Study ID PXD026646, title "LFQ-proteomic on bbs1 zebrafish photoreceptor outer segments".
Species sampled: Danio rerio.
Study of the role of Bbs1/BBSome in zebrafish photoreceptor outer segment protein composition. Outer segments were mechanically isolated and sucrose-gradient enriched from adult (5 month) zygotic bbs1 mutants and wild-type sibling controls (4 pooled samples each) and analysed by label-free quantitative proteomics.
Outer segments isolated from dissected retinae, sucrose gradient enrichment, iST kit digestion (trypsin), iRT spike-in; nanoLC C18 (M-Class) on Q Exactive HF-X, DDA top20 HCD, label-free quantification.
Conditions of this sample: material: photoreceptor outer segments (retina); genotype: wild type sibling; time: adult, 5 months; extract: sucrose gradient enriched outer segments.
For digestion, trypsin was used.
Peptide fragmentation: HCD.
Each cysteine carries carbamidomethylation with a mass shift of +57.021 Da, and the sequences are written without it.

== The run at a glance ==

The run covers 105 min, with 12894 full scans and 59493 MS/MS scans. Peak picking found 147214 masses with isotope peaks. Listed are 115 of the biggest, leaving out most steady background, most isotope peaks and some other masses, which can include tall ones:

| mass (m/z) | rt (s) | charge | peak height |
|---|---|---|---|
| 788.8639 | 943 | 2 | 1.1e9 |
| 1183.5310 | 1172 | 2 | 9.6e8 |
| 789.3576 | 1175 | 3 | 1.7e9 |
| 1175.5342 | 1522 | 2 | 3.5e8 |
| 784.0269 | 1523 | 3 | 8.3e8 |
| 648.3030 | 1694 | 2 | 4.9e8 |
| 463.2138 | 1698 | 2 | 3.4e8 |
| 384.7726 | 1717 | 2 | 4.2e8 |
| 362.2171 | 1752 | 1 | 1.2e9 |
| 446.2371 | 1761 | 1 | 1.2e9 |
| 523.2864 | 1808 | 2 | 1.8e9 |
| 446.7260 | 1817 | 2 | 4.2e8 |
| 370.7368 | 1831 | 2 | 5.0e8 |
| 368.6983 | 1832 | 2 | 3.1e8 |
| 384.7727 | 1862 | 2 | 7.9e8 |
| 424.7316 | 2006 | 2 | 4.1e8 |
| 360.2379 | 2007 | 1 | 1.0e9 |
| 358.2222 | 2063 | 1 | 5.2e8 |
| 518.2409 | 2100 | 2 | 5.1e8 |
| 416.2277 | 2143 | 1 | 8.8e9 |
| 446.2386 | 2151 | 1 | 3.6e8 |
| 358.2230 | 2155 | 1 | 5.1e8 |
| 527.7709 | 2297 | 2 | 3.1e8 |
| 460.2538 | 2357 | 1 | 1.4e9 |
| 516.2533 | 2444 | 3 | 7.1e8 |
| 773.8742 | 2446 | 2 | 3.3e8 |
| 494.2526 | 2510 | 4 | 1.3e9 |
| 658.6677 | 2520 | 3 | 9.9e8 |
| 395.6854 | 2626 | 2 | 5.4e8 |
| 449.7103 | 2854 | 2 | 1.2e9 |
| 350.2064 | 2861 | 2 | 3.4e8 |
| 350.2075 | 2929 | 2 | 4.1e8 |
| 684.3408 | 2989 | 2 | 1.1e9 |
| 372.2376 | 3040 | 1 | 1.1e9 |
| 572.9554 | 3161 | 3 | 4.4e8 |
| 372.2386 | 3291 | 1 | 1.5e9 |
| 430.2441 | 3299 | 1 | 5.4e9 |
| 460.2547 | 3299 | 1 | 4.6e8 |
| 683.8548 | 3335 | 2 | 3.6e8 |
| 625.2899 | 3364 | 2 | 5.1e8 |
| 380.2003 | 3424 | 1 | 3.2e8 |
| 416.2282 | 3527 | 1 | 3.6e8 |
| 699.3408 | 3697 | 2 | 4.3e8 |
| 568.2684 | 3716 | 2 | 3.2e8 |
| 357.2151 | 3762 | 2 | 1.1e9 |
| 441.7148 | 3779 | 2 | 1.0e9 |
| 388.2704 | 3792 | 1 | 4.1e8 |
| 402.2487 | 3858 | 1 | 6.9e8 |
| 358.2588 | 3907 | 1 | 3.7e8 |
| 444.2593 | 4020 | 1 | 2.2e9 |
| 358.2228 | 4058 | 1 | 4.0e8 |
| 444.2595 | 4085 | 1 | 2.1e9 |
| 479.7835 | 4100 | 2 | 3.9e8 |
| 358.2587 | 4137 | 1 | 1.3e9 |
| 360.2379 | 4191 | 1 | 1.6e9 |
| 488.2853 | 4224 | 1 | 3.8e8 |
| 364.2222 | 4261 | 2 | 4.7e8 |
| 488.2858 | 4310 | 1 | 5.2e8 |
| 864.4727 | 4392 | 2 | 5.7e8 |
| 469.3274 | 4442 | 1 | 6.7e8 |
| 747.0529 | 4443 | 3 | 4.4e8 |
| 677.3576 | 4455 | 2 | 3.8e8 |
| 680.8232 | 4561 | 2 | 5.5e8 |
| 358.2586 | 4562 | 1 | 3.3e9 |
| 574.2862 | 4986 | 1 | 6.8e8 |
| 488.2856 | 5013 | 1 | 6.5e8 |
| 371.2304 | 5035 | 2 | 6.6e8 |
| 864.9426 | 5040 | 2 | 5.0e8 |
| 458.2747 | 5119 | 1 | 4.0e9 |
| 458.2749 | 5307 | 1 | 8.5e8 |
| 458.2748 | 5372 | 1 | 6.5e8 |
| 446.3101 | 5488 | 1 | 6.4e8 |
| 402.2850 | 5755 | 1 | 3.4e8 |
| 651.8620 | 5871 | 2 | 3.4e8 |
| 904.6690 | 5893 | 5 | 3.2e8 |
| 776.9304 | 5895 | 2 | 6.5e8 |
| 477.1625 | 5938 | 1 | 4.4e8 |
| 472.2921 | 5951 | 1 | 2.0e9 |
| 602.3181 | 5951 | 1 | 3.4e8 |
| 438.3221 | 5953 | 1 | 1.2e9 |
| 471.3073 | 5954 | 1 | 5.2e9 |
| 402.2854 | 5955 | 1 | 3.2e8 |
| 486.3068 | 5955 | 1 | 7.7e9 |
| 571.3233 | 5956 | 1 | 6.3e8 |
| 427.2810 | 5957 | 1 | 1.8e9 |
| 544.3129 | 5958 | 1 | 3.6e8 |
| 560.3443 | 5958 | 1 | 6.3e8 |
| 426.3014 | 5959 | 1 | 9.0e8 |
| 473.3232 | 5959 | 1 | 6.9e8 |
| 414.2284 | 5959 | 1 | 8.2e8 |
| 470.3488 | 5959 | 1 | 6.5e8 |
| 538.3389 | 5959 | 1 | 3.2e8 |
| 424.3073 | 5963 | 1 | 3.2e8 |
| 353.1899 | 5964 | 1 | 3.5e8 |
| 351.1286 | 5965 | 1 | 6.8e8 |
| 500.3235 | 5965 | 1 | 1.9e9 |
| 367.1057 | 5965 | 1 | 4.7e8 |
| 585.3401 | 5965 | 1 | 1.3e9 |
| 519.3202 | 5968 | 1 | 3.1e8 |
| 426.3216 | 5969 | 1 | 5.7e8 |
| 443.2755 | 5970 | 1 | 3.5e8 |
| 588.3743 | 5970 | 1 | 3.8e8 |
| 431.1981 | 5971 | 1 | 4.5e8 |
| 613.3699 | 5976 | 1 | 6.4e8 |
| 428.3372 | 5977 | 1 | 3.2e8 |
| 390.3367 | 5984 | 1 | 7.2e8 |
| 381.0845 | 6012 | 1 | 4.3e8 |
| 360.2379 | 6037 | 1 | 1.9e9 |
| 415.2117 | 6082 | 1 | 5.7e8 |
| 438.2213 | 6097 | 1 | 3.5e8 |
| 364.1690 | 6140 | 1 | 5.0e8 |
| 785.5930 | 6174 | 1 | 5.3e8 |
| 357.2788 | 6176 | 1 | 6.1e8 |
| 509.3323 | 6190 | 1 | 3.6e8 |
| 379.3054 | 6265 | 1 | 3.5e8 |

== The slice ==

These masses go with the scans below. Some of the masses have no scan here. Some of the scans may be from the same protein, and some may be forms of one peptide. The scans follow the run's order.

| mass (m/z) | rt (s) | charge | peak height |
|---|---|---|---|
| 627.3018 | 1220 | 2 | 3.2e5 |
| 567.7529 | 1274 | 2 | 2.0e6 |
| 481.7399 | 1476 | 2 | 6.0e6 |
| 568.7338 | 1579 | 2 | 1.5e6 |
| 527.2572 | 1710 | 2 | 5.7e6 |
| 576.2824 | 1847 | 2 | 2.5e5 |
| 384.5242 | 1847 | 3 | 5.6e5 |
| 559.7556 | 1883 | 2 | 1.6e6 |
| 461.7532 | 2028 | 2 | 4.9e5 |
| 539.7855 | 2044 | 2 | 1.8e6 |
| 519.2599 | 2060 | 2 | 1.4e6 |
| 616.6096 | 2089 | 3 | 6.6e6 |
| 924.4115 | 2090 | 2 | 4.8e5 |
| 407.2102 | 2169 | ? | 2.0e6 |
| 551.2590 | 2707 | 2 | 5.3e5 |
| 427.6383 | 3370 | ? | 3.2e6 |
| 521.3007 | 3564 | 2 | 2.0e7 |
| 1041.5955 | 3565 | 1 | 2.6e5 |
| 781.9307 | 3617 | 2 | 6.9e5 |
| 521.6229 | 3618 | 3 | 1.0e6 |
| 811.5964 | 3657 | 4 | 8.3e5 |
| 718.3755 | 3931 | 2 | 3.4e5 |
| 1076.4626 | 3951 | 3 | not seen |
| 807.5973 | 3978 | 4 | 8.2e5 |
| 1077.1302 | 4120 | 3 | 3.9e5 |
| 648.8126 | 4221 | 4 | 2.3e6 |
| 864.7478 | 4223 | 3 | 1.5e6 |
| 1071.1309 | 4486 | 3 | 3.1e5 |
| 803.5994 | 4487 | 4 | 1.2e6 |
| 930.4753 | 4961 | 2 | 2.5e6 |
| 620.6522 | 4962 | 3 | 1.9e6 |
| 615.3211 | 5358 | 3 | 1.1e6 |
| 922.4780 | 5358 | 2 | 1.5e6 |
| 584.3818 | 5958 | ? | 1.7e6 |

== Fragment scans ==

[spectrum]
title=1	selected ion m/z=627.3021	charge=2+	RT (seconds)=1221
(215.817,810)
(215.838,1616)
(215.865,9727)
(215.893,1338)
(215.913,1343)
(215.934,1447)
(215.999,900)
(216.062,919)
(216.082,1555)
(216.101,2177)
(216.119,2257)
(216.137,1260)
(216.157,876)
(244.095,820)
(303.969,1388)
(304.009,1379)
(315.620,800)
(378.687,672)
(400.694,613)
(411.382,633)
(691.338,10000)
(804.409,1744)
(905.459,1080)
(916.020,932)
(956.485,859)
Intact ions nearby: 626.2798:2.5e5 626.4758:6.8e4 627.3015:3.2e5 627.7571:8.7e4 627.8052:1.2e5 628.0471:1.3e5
Leading candidate: SSSSTLPSSASSR
Probability correct: 0.90
From: Uncharacterized protein isoform X1 (LOC103909376, A0AC58I6Y9)
Ion assignments: 244.095 [b3-H2O]; 691.338 [y7]; 804.409 [y8]; 905.459 [y9]

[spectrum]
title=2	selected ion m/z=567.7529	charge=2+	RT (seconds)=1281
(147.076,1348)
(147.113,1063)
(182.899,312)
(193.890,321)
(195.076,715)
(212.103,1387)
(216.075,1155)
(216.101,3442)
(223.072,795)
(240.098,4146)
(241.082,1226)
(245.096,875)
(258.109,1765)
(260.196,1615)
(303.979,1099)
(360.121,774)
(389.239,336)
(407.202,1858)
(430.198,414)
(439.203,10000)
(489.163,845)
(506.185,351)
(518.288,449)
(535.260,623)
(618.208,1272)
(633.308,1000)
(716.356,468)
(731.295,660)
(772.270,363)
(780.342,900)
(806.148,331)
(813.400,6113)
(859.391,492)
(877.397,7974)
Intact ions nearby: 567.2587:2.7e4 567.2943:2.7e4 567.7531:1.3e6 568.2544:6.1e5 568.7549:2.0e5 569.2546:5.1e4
Leading candidate: EQPM[Oxidation]DEELK
Probability correct: 0.99
From: a variant or close relative of Sodium/potassium-transporting ATPase subunit alpha (atp1a3b, Q4KMK4)
Ion assignments: 147.113 [y1]; 240.098 [b2-H2O]; 241.082 [b2-NH3]; 245.096 [int PM[Oxidation]]; 258.109 [b2]; 260.196 [y2]; 360.121 [int PM[Oxidation]D]; 389.239 [y3]; 407.202 [y7-CH4SO 2+]; 430.198 [y7-H2O 2+]; 439.203 [y7 2+]; 489.163 [int PM[Oxidation]DE]; 618.208 [int PM[Oxidation]DEE]; 633.308 [y5]; 731.295 [int PM[Oxidation]DEEL]; 780.342 [y6]; 813.400 [y7-CH4SO]; 859.391 [y7-H2O]; 877.397 [y7]

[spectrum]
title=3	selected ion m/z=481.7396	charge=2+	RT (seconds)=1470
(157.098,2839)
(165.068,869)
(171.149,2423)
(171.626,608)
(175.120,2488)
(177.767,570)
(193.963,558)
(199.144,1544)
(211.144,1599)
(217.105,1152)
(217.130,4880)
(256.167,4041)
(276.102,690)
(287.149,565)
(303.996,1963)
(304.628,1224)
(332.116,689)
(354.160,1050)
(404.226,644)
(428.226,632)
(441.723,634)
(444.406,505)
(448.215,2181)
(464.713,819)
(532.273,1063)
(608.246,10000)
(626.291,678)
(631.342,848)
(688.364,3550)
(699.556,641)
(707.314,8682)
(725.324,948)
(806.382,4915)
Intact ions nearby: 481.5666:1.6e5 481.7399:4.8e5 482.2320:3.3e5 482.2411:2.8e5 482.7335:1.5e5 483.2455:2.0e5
Leading candidate: GVVVCTGDR
Probability correct: 0.99
From: Sodium/potassium-transporting ATPase subunit alpha (atp1a3b, Q4KMK4)
Ion assignments: 157.098 [b2]; 171.149 [int VV-CO]; 175.120 [y1]; 199.144 [int VV]; 256.167 [b3]; 304.628 [y5 2+]; 354.160 [y6 2+]; 448.215 [y4]; 608.246 [y5]; 707.314 [y6]; 806.382 [y7]

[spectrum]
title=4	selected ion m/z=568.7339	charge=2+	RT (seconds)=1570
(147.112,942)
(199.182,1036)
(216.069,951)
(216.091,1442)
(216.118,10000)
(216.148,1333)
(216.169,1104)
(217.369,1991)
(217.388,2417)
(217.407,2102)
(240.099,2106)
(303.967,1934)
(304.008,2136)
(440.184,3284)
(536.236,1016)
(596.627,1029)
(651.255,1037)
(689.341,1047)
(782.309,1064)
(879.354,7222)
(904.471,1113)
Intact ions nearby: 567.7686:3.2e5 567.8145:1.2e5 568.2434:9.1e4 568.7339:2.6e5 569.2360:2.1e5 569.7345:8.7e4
Leading candidate: EQPMDEEMK
Probability correct: 0.99
From: Sodium/potassium-transporting ATPase subunit alpha (atp1a3b, Q4KMK4)
Ion assignments: 147.112 [y1]; 240.099 [b2-H2O]; 440.184 [y7 2+]; 536.236 [y4]; 651.255 [y5]; 782.309 [y6]; 879.354 [y7]

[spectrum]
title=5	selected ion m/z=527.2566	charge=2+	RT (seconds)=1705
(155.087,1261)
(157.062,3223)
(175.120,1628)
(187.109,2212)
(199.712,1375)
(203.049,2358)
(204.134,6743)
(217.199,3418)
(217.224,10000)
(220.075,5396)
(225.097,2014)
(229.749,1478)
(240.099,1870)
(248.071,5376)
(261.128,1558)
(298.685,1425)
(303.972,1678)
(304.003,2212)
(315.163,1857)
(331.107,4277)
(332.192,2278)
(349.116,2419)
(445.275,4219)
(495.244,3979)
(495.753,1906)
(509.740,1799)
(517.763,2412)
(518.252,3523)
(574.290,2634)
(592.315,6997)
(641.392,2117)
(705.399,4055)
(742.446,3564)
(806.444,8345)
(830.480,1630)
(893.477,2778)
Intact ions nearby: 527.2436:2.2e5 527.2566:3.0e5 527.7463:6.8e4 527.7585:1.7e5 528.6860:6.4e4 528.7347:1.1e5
Leading candidate: CSTIM[Oxidation]LQGK
Probability correct: 0.99
From: Sodium/potassium-transporting ATPase subunit alpha (atp1a3b, Q4KMK4)
Ion assignments: 187.109 [y2-NH3]; 204.134 [y2]; 220.075 [a2]; 248.071 [b2]; 261.128 [int IM[Oxidation]]; 315.163 [y3-NH3]; 331.107 [b3-H2O]; 332.192 [y3]; 349.116 [b3]; 445.275 [y4]; 518.252 [p-H2O 2+]; 592.315 [y5]; 705.399 [y6]; 742.446 [y7-CH4SO]; 806.444 [y7]; 893.477 [y8]

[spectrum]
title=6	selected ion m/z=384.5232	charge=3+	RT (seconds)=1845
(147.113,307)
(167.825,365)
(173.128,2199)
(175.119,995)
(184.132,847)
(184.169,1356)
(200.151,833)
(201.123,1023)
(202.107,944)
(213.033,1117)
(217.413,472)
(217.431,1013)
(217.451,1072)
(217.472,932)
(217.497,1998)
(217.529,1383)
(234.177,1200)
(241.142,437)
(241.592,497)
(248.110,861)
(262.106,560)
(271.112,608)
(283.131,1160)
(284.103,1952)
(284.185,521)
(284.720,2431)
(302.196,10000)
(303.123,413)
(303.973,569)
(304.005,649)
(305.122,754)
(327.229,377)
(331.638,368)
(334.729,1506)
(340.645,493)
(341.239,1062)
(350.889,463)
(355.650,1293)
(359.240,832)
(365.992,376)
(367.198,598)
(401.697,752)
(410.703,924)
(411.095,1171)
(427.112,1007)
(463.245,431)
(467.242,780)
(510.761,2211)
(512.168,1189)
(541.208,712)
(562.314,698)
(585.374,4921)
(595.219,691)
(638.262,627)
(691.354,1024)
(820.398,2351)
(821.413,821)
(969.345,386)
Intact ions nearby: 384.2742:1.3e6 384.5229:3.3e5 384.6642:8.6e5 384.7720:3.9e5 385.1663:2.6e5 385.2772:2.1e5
Leading candidate: MSIEEVCRK
Probability correct: 0.90
From: a variant or close relative of Sodium/potassium-transporting ATPase subunit alpha (atp1a3b, Q4KMK4)
Ion assignments: 147.113 [y1]; 401.697 [y6-H2O 2+]; 410.703 [y6 2+]; 463.245 [y3]; 467.242 [y7 2+]; 510.761 [y8 2+]; 562.314 [y4]; 691.354 [y5]; 820.398 [y6]

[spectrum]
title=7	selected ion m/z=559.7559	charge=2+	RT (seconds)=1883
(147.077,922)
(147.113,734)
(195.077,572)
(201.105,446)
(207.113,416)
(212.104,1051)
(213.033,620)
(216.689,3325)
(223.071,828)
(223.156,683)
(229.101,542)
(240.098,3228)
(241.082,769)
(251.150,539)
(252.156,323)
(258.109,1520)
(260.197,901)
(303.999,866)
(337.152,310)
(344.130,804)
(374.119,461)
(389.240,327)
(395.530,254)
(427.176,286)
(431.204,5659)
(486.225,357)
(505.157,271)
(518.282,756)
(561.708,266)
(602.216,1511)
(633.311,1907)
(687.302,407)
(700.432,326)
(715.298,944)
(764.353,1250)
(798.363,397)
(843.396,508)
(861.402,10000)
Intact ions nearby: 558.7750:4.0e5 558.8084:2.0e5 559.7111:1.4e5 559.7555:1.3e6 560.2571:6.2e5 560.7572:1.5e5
Relative to scan 2, this peptide measures about 15.99 Da lighter. Shared peaks include that scan's b2, y1, y2, y3 and y5. Moved by the same mass, divided by the ion's charge: scan 2's y6 to 764.353, y7 to 861.402, y7 2+ to 431.204.
Leading candidate: EQPMDEELK
Probability correct: 0.99
From: a variant or close relative of Sodium/potassium-transporting ATPase subunit alpha (atp1a3b, Q4KMK4)
Ion assignments: 147.113 [y1]; 201.105 [int PM-CO]; 229.101 [int PM]; 240.098 [b2-H2O]; 241.082 [b2-NH3]; 258.109 [b2]; 260.197 [y2]; 337.152 [b3-H2O]; 344.130 [int PMD]; 374.119 [int DEE]; 389.240 [y3]; 431.204 [y7 2+]; 486.225 [y8-H2O 2+]; 505.157 [int MDEE]; 518.282 [y4]; 602.216 [int PMDEE]; 633.311 [y5]; 715.298 [int PMDEEL]; 764.353 [y6]; 843.396 [y7-H2O]; 861.402 [y7]

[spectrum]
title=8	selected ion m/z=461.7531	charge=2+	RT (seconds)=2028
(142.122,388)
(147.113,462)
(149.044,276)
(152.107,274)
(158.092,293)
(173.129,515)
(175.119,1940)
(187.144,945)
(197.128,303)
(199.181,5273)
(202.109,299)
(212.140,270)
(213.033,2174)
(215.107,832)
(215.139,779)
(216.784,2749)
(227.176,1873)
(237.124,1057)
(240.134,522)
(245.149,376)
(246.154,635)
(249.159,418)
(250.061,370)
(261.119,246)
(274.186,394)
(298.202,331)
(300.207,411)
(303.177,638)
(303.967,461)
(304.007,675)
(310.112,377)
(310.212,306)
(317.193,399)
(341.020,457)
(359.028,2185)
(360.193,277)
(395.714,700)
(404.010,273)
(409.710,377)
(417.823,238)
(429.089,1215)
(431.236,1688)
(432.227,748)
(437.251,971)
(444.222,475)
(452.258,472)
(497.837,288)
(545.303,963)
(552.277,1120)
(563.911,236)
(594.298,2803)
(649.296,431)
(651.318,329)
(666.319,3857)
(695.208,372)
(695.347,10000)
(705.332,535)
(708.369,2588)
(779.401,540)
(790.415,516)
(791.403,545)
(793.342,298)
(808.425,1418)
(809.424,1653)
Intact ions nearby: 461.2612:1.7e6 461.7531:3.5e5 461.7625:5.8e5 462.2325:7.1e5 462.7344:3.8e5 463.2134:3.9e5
Leading candidate: LTYLEQR
Probability correct: 0.99
From: Uncharacterized protein isoform X1 (LOC103909376, A0AC58I6Y9)
Ion assignments: 158.092 [y1-NH3]; 175.119 [y1]; 187.144 [a2]; 197.128 [b2-H2O]; 215.139 [b2]; 303.177 [y2]; 360.193 [b3-H2O]; 432.227 [y3]; 545.303 [y4]; 708.369 [y5]; 791.403 [y6-H2O]; 809.424 [y6]

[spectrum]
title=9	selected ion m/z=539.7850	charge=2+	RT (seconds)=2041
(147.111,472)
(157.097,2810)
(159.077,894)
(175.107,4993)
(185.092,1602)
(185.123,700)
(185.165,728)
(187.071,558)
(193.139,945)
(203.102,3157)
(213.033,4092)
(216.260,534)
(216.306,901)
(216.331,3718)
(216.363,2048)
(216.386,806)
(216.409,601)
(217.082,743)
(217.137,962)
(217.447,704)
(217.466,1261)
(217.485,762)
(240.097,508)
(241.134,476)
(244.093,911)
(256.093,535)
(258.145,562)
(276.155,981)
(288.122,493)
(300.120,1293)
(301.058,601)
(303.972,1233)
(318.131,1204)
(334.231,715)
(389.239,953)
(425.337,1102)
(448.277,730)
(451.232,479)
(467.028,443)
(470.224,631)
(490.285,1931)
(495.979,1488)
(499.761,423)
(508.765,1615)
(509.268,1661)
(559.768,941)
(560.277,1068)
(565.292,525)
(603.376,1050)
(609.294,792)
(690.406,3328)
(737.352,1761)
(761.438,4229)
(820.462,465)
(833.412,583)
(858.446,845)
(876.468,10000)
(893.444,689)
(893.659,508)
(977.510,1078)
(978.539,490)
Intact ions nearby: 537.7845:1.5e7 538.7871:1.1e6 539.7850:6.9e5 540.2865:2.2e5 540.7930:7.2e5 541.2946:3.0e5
Leading candidate: TTDASLTLEK
Probability correct: 0.99
From: Single-stranded DNA-binding protein, mitochondrial (ssbp1, B8A5I7)
Ion assignments: 147.111 [y1]; 159.077 [int AS]; 175.107 [a2]; 185.092 [b2-H2O]; 187.071 [int DA]; 203.102 [b2]; 217.082 [int TD]; 258.145 [y2-H2O]; 276.155 [y2]; 300.120 [b3-H2O]; 318.131 [b3]; 389.239 [y3]; 490.285 [y4]; 603.376 [y5]; 690.406 [y6]; 761.438 [y7]; 858.446 [y8-H2O]; 876.468 [y8]; 977.510 [y9]

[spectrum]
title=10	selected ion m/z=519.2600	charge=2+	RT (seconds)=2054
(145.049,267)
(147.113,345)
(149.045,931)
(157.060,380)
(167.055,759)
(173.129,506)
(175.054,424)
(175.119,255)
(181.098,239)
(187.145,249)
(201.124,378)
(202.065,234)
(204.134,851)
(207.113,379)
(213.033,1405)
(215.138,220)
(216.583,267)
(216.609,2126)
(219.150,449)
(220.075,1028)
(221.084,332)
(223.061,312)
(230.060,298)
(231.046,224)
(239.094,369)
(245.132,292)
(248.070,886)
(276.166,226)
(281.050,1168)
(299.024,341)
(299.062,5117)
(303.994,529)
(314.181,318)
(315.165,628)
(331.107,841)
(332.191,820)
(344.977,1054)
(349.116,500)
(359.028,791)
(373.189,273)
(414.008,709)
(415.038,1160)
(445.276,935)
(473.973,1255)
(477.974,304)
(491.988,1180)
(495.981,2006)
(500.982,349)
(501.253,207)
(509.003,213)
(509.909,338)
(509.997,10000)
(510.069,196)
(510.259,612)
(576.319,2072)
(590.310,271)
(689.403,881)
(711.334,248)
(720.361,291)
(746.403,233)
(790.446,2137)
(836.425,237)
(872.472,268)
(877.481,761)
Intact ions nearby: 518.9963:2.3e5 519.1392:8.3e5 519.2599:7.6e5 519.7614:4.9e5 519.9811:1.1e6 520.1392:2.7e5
Relative to scan 5, the neutral mass is about 15.99 Da lighter. Shared peaks include scan 5's b2, b3, y2, y3 and y4. Shifted by that mass: that scan's y5 to 576.319, y6 to 689.403, y7 to 790.446, y8 to 877.481.
Leading candidate: CSTIMLQGK
Probability correct: 0.99
From: Sodium/potassium-transporting ATPase subunit alpha (atp1a3b, Q4KMK4)
Ion assignments: 147.113 [y1]; 204.134 [y2]; 220.075 [a2]; 230.060 [b2-H2O]; 248.070 [b2]; 314.181 [y3-H2O]; 315.165 [y3-NH3]; 331.107 [b3-H2O]; 332.191 [y3]; 349.116 [b3]; 373.189 [int MLQ]; 445.276 [y4]; 510.259 [p-H2O 2+]; 576.319 [y5]; 689.403 [y6]; 790.446 [y7]; 877.481 [y8]

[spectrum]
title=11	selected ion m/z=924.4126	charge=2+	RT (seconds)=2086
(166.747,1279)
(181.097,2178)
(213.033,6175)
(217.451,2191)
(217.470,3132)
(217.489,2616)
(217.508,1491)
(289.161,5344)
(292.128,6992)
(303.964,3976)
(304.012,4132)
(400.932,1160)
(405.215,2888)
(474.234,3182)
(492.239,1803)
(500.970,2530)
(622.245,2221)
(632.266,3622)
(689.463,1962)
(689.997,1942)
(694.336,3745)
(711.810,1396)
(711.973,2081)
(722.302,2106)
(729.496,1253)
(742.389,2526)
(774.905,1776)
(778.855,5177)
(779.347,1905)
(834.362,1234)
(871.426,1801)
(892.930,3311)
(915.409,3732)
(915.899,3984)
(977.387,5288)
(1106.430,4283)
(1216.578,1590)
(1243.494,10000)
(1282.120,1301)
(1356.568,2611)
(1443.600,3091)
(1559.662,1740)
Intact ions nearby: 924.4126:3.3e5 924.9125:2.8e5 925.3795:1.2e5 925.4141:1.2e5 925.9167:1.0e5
Leading candidate: YQLSIHETEDNNDNR
Probability correct: 0.99
From: Sodium/potassium-transporting ATPase subunit alpha (atp1a3b, Q4KMK4)
Ion assignments: 289.161 [y2]; 292.128 [b2]; 405.215 [b3]; 474.234 [b4-H2O]; 492.239 [b4]; 622.245 [y10 2+]; 632.266 [y5]; 722.302 [y12 2+]; 742.389 [b6]; 778.855 [y13 2+]; 834.362 [y14-NH3 2+]; 871.426 [b7]; 915.409 [p-H2O 2+]; 915.899 [p-NH3 2+]; 977.387 [y8]; 1106.430 [y9]; 1243.494 [y10]; 1356.568 [y11]; 1443.600 [y12]; 1559.662 [b13]

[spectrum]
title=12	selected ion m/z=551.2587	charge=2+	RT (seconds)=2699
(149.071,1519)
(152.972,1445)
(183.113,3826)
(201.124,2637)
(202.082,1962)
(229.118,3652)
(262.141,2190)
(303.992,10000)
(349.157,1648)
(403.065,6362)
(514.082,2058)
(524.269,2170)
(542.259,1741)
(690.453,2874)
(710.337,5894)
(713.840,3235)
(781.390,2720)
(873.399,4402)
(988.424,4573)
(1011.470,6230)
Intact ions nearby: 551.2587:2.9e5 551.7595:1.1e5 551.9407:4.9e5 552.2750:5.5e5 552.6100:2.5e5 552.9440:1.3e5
Leading candidate: LDYGEYVDK
Probability correct: 0.99
From: Single-stranded DNA-binding protein, mitochondrial (ssbp1, B8A5I7)
Ion assignments: 201.124 [a2]; 229.118 [b2]; 262.141 [y2]; 524.269 [y4]; 542.259 [p-H2O 2+]; 710.337 [y6]; 873.399 [y7]; 988.424 [y8]

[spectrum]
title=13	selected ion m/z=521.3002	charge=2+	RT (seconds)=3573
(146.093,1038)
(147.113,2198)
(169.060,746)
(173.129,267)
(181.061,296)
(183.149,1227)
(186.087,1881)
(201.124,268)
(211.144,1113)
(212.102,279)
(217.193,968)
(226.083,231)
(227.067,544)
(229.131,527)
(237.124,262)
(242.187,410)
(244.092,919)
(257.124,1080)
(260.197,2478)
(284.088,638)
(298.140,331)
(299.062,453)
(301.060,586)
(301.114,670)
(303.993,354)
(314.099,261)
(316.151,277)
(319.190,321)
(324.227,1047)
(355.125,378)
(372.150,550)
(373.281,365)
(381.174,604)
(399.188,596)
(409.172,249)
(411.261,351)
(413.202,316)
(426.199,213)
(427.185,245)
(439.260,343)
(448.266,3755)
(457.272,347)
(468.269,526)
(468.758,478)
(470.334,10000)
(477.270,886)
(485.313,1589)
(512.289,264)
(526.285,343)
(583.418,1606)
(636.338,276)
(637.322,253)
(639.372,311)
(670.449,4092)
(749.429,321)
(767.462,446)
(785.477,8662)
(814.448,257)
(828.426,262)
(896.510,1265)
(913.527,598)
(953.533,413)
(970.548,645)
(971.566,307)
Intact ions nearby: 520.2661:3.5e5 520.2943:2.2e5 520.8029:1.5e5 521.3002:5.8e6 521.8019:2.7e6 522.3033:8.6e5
Leading candidate: AGQDSLPILK
Probability correct: 0.99
From: Sodium/potassium-transporting ATPase subunit alpha (atp1a3b, Q4KMK4)
Ion assignments: 147.113 [y1]; 173.129 [int SL-CO]; 183.149 [int LP-CO]; 186.087 [int GQ]; 201.124 [int SL]; 211.144 [int LP]; 229.131 [a3]; 242.187 [y2-H2O]; 244.092 [int QD]; 257.124 [b3]; 260.197 [y2]; 298.140 [int DSL-H2O]; 301.114 [int GQD]; 316.151 [int DSL]; 324.227 [int LPI]; 355.125 [b4-NH3]; 372.150 [b4]; 373.281 [y3]; 411.261 [int SLPI]; 413.202 [int DSLP]; 448.266 [y8-H2O 2+]; 457.272 [y8 2+]; 470.334 [y4]; 477.270 [y9-NH3 2+]; 583.418 [y5]; 670.449 [y6]; 767.462 [y7-H2O]; 785.477 [y7]; 896.510 [y8-NH3]; 913.527 [y8]; 953.533 [y9-NH3]; 970.548 [y9]

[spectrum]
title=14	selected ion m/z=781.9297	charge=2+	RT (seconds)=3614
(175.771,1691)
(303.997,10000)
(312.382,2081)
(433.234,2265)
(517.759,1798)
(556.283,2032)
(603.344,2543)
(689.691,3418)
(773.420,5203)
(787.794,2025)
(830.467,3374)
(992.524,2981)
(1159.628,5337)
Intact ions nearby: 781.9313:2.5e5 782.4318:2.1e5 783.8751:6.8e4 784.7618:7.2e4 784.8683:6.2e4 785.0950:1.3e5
Leading candidate: KFQTDIVQGLTNAK
Probability correct: 0.90
From: Sodium/potassium-transporting ATPase subunit alpha (atp1a3b, Q4KMK4)
Ion assignments: 433.234 [y4]; 603.344 [y6]; 773.420 [p-NH3 2+]; 830.467 [y8]; 1159.628 [y11]

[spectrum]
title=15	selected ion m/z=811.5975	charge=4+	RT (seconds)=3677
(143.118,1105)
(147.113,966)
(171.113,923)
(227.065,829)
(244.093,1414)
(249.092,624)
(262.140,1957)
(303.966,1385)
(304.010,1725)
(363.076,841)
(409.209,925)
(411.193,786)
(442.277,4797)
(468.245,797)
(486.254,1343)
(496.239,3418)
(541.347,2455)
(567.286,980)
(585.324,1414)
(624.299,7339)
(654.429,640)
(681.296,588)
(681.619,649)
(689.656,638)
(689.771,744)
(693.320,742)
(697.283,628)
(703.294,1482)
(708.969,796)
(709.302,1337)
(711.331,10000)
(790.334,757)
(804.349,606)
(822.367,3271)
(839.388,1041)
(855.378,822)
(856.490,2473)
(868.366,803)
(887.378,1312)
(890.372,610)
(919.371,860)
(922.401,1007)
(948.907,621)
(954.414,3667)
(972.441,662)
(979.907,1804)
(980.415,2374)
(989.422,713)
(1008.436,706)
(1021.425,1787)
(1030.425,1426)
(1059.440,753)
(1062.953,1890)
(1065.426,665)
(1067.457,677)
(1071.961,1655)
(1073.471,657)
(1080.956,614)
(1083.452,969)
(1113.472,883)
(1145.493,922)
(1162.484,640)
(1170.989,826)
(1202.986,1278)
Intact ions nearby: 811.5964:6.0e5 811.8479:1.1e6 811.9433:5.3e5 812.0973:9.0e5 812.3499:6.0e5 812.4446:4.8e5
Leading candidate: M[Oxidation]TVAHM[Oxidation]WFDNQIHEADTTEDQSGASFDK
Probability correct: 0.99
From: a variant or close relative of Sodium/potassium-transporting ATPase subunit alpha (atp1a3b, Q4KMK4)
Ion assignments: 143.118 [int VA-CO]; 147.113 [y1]; 171.113 [int VA]; 244.093 [int DQ]; 249.092 [b2]; 262.140 [y2]; 409.209 [y3]; 411.193 [y8-H2O 2+]; 496.239 [y4]; 567.286 [y5]; 624.299 [y6]; 693.320 [y7-H2O]; 697.283 [b11 2+]; 703.294 [b6]; 711.331 [y7]; 822.367 [b13 2+]; 839.388 [y8]; 922.401 [b15 2+]; 954.414 [y9]; 972.441 [b8-CH4SO]; 979.907 [b16 2+]; 980.415 [b16 2+ isotope]; 1021.425 [b17-H2O 2+]; 1030.425 [b17 2+]; 1071.961 [b18-H2O 2+]; 1080.956 [b18 2+]; 1083.452 [y10]; 1145.493 [b19 2+]; 1202.986 [b20 2+]

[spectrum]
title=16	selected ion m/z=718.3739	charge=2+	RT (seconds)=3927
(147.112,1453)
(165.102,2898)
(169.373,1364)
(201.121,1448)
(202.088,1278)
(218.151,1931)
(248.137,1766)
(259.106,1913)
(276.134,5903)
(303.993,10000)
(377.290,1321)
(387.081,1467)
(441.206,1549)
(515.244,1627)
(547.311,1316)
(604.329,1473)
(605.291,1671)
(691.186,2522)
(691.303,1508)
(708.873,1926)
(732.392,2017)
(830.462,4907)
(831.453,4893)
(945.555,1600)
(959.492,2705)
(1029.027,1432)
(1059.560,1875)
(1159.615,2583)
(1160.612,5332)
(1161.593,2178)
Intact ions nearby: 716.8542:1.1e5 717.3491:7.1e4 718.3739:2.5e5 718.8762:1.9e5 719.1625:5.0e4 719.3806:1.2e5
Leading candidate: FQTDIVQGLTN[Deamidated]AK
Probability correct: 0.95
From: Sodium/potassium-transporting ATPase subunit alpha (atp1a3b, Q4KMK4)
Ion assignments: 147.112 [y1]; 201.121 [y2-NH3]; 218.151 [y2]; 248.137 [a2]; 259.106 [b2-NH3]; 276.134 [b2]; 547.311 [y5]; 604.329 [y6]; 605.291 [b5]; 732.392 [y7]; 831.453 [y8]; 1059.560 [y10]; 1160.612 [y11]

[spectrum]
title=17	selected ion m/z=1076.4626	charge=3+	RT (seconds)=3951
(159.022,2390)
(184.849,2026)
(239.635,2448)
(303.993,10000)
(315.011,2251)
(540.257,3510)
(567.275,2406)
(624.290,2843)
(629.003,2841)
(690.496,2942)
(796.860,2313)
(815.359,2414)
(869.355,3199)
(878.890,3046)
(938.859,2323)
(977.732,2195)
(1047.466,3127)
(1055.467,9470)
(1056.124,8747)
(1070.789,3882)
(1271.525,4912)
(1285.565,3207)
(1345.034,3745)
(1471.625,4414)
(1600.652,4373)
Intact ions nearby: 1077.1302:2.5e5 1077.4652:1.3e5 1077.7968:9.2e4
Leading candidate: MTVAHM[Oxidation]WFDNQIHEADTTEDQSGASFDK
Probability correct: 0.85
Could also be: something else [0.15]
From: a variant or close relative of Sodium/potassium-transporting ATPase subunit alpha (atp1a3b, Q4KMK4)
Ion assignments: 540.257 [b5]; 567.275 [y5]; 624.290 [y6]; 869.355 [y16 2+]; 878.890 [b14 2+]; 1070.789 [p-NH3 3+]; 1285.565 [y12]; 1471.625 [y14]; 1600.652 [y15]

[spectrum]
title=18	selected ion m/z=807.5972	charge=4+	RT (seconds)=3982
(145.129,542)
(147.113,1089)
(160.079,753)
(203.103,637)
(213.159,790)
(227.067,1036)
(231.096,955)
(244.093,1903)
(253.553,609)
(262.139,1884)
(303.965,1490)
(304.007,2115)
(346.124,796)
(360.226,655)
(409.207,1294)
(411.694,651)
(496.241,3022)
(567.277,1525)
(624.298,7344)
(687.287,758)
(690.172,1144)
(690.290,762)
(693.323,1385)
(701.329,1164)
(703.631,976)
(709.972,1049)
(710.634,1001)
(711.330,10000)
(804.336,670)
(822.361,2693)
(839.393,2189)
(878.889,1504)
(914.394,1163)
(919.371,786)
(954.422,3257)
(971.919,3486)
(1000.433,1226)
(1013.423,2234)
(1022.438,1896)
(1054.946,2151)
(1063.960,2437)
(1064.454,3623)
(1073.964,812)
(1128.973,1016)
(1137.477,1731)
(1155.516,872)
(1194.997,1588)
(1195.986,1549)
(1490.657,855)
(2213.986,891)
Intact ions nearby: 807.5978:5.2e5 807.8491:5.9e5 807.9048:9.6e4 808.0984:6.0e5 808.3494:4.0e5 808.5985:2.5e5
The same neutral mass as scan 17, in a different charge state. A modification may sit on another residue here, which would move the fragments between the two sites. The peaks in common include that scan's b14 2+, y5 and y6.
Leading candidate: M[Oxidation]TVAHMWFDNQIHEADTTEDQSGASFDK
Probability correct: 0.60
Could also be: MTVAHM[Oxidation]WFDNQIHEADTTEDQSGASFDK [0.40]
Same sequence; the site is what is uncertain.
From: a variant or close relative of Sodium/potassium-transporting ATPase subunit alpha (atp1a3b, Q4KMK4)
Ion assignments, taking the likeliest candidate: 147.113 [y1]; 203.103 [int TT]; 231.096 [int TE]; 244.093 [int DQ]; 262.139 [y2]; 346.124 [int TED]; 409.207 [y3]; 496.241 [y4]; 567.277 [y5]; 624.298 [y6]; 687.287 [b6]; 693.323 [y7-H2O]; 711.330 [y7]; 822.361 [y8-NH3]; 839.393 [y8]; 878.889 [b14 2+]; 914.394 [b15 2+]; 954.422 [y9]; 971.919 [b16 2+]; 1013.423 [b17-H2O 2+]; 1022.438 [b17 2+]; 1063.960 [b18-H2O 2+]; 1064.454 [b18-NH3 2+]; 1128.973 [b19-NH3 2+]; 1137.477 [b19 2+]; 1194.997 [b20 2+]; 1490.657 [b12]

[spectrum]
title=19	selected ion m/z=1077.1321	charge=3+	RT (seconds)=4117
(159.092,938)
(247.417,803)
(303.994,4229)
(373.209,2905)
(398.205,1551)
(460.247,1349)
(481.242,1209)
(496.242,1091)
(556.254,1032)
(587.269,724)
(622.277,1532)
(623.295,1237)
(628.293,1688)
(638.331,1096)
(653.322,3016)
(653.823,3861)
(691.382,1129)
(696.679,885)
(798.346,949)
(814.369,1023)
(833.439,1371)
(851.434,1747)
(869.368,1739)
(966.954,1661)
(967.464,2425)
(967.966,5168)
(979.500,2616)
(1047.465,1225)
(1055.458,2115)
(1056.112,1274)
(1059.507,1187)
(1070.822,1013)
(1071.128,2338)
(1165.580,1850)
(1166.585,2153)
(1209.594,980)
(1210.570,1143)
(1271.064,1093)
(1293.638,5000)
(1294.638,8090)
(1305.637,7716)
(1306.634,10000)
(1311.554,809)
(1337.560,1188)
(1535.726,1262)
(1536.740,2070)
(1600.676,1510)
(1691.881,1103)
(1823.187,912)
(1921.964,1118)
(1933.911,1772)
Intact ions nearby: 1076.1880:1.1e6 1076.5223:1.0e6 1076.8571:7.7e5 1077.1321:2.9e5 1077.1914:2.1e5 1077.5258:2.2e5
Leading candidate: M[Oxidation]TVAHMWFDNQIHEADTTEDQSGASFDK as its M+2 isotope
Probability correct: 0.45
Could also be: MTVAHM[Oxidation]WFDNQIHEADTTEDQSGASFDK as its M+2 isotope [0.10]; something else [0.45]
Same sequence; the site is what is uncertain.
From: a variant or close relative of Sodium/potassium-transporting ATPase subunit alpha (atp1a3b, Q4KMK4), if the peptide is right
Ion assignments, taking the likeliest candidate: 159.092 [imm W]; 496.242 [y4]; 556.254 [b5]; 814.369 [b13 2+]; 869.368 [y16 2+]; 1271.064 [y22 2+]; 1600.676 [y15]

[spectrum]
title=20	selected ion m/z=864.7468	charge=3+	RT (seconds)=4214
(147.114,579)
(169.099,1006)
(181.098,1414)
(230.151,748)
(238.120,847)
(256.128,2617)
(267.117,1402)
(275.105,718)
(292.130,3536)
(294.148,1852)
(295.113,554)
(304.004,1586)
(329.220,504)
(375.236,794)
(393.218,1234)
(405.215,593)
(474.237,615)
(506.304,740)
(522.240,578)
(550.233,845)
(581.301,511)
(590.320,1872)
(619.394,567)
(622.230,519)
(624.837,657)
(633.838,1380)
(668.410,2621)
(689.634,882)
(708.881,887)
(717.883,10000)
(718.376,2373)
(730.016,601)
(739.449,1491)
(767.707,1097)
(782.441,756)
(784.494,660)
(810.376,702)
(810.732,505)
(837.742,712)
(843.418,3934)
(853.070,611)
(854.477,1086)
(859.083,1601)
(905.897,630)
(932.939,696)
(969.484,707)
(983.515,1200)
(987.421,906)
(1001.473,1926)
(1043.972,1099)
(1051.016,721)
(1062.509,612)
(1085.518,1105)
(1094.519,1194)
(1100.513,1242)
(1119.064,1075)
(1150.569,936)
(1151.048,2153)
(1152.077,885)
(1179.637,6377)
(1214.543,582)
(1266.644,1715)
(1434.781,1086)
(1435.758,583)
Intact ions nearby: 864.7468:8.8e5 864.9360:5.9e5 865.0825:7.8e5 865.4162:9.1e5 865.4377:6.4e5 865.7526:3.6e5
Leading candidate: YQLSVHELDESEENHYLLVM[Oxidation]K
Probability correct: 0.99
From: a variant or close relative of Sodium/potassium-transporting ATPase subunit alpha (atp1a3b, Q4KMK4)
Ion assignments: 147.114 [y1]; 230.151 [y2-CH4SO]; 275.105 [b2-NH3]; 292.130 [b2]; 294.148 [y2]; 329.220 [y3-CH4SO]; 393.218 [y3]; 405.215 [b3]; 474.237 [b4-H2O]; 506.304 [y4]; 619.394 [y5]; 730.016 [y18 3+]; 767.707 [y19 3+]; 782.441 [y6]; 843.418 [p-CH4SO 3+]; 859.083 [p-NH3 3+]; 905.897 [b15 2+]; 932.939 [y15 2+]; 987.421 [b16 2+]; 1001.473 [y16 2+]; 1043.972 [b17 2+]; 1051.016 [y17 2+]; 1085.518 [b9]; 1094.519 [y18 2+]; 1100.513 [b18 2+]; 1119.064 [y19-CH4SO 2+]; 1151.048 [y19 2+]; 1214.543 [b20-H2O 2+]

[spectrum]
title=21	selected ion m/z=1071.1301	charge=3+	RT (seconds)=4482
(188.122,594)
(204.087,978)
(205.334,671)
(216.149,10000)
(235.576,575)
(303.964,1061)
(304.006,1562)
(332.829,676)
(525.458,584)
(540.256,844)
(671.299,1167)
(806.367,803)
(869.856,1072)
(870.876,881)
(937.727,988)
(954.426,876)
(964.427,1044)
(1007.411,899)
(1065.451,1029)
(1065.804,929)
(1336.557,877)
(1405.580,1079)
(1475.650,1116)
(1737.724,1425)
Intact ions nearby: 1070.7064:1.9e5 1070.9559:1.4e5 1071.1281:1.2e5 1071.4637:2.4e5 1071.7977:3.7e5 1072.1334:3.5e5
Relative to scan 15, this peptide measures about 31.99 Da lighter. Shared peaks include scan 15's y9. Shifted by that mass, divided by the ion's charge: that scan's b6 to 671.299, b13 2+ to 806.367.
Leading candidate: MTVAHMWFDNQIHEADTTEDQSGASFDK
Probability correct: 0.90
From: a variant or close relative of Sodium/potassium-transporting ATPase subunit alpha (atp1a3b, Q4KMK4)
Ion assignments: 540.256 [b5]; 671.299 [b6]; 806.367 [b13 2+]; 870.876 [b14 2+]; 954.426 [y9]; 1065.451 [p-NH3 3+]; 1336.557 [y23 2+]; 1475.650 [b26 2+]; 1737.724 [y16]

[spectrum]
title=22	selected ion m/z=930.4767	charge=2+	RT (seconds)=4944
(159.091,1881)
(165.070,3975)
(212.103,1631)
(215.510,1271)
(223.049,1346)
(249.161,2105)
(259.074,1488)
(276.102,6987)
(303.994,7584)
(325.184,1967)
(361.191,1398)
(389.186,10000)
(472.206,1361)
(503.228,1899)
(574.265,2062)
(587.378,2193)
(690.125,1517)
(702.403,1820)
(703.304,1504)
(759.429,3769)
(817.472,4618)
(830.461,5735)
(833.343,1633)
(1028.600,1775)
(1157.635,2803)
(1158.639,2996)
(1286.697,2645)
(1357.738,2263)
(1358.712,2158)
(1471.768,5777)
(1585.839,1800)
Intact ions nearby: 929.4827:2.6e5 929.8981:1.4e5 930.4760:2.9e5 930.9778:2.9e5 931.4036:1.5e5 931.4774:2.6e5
Leading candidate: M[Oxidation]QINAEEVVAGDLVEVK
Probability correct: 0.99
From: Sodium/potassium-transporting ATPase subunit alpha (atp1a3b, Q4KMK4)
Ion assignments: 212.103 [b2-CH4SO]; 259.074 [b2-NH3]; 276.102 [b2]; 361.191 [a3]; 389.186 [b3]; 503.228 [b4]; 574.265 [b5]; 587.378 [y5]; 702.403 [y6]; 703.304 [b6]; 759.429 [y7]; 830.461 [y8]; 1028.600 [y10]; 1157.635 [y11]; 1158.639 [y11 isotope]; 1286.697 [y12]; 1357.738 [y13]; 1471.768 [y14]

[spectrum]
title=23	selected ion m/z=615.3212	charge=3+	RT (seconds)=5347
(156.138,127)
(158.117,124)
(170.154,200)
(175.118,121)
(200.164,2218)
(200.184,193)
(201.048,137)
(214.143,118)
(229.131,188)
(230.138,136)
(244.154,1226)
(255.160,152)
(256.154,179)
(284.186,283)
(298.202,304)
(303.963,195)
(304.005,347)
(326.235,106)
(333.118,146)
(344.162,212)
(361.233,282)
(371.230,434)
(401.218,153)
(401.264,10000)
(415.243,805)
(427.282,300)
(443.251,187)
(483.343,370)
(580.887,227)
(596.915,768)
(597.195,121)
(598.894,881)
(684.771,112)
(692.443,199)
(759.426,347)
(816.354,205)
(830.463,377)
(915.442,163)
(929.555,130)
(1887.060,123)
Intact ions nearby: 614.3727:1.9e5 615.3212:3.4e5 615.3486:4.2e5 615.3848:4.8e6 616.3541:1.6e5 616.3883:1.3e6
Leading candidate: MQINAEEVVAGDLVEVK
Probability correct: 0.90
From: Sodium/potassium-transporting ATPase subunit alpha (atp1a3b, Q4KMK4)
Ion assignments: 759.426 [y7]; 816.354 [b7]; 830.463 [y8]; 915.442 [b8]

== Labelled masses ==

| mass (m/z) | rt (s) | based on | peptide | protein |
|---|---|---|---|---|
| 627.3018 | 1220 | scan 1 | SSSSTLPSSASSR | Uncharacterized protein isoform X1 (A0AC58I6Y9) |
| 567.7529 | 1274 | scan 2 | EQPM[Oxidation]DEELK | a variant or close relative of atp1a3b |
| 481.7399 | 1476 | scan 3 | GVVVCTGDR | atp1a3b |
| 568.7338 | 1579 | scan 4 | EQPMDEEMK | atp1a3b |
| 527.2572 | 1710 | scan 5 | CSTIM[Oxidation]LQGK | atp1a3b |
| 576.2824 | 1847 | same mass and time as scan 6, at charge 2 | MSIEEVCRK | a variant or close relative of atp1a3b |
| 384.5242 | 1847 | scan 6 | MSIEEVCRK | a variant or close relative of atp1a3b |
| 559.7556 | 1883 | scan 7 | EQPMDEELK | a variant or close relative of atp1a3b |
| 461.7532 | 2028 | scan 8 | LTYLEQR | Uncharacterized protein isoform X1 (A0AC58I6Y9) |
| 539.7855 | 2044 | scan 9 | TTDASLTLEK | ssbp1 |
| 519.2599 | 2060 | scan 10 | CSTIMLQGK | atp1a3b |
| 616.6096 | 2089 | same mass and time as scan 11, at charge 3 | YQLSIHETEDNNDNR | atp1a3b |
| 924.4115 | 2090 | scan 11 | YQLSIHETEDNNDNR | atp1a3b |
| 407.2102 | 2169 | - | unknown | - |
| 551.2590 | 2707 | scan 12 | LDYGEYVDK | ssbp1 |
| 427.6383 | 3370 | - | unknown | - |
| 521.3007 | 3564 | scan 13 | AGQDSLPILK | atp1a3b |
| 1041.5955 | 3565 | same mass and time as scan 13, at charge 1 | AGQDSLPILK | atp1a3b |
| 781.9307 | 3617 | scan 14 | KFQTDIVQGLTNAK | atp1a3b |
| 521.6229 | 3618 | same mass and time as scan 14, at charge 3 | KFQTDIVQGLTNAK | atp1a3b |
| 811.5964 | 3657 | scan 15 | M[Oxidation]TVAHM[Oxidation]WFDNQIHEADTTEDQSGASFDK | a variant or close relative of atp1a3b |
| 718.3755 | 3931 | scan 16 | FQTDIVQGLTN[Deamidated]AK | atp1a3b |
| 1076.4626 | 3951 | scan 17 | MTVAHM[Oxidation]WFDNQIHEADTTEDQSGASFDK | a variant or close relative of atp1a3b |
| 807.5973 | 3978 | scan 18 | M[Oxidation]TVAHMWFDNQIHEADTTEDQSGASFDK (site uncertain) | a variant or close relative of atp1a3b |
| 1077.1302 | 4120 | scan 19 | M[Oxidation]TVAHMWFDNQIHEADTTEDQSGASFDK as its M+2 isotope (only a guess) | a variant or close relative of atp1a3b, if the peptide is right |
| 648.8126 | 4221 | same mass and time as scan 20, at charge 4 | YQLSVHELDESEENHYLLVM[Oxidation]K | a variant or close relative of atp1a3b |
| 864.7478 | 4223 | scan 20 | YQLSVHELDESEENHYLLVM[Oxidation]K | a variant or close relative of atp1a3b |
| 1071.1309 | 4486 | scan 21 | MTVAHMWFDNQIHEADTTEDQSGASFDK | a variant or close relative of atp1a3b |
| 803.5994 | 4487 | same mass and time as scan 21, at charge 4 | MTVAHMWFDNQIHEADTTEDQSGASFDK | a variant or close relative of atp1a3b |
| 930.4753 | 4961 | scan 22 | M[Oxidation]QINAEEVVAGDLVEVK | atp1a3b |
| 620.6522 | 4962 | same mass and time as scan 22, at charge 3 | M[Oxidation]QINAEEVVAGDLVEVK | atp1a3b |
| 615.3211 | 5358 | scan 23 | MQINAEEVVAGDLVEVK | atp1a3b |
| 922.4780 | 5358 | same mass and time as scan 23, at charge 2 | MQINAEEVVAGDLVEVK | atp1a3b |
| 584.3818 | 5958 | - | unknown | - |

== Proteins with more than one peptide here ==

- Scans 1 and 8: 2 peptides of Uncharacterized protein isoform X1 (LOC103909376, A0AC58I6Y9). These scans cover residues 40-46 and 103-115 of its 211 residues.
- Scans 2, 3, 4, 5, 6, 7, 10, 11, 13, 14, 15, 16, 17, 18, 20, 21, 22 and 23: 12 peptides of Sodium/potassium-transporting ATPase subunit alpha (atp1a3b, Q4KMK4) or of its close relatives. Scan 19 may belong here too.
- Scans 9 and 12: 2 peptides of Single-stranded DNA-binding protein, mitochondrial (ssbp1, B8A5I7). These scans cover residues 18-27 and 113-121 of its 146 residues.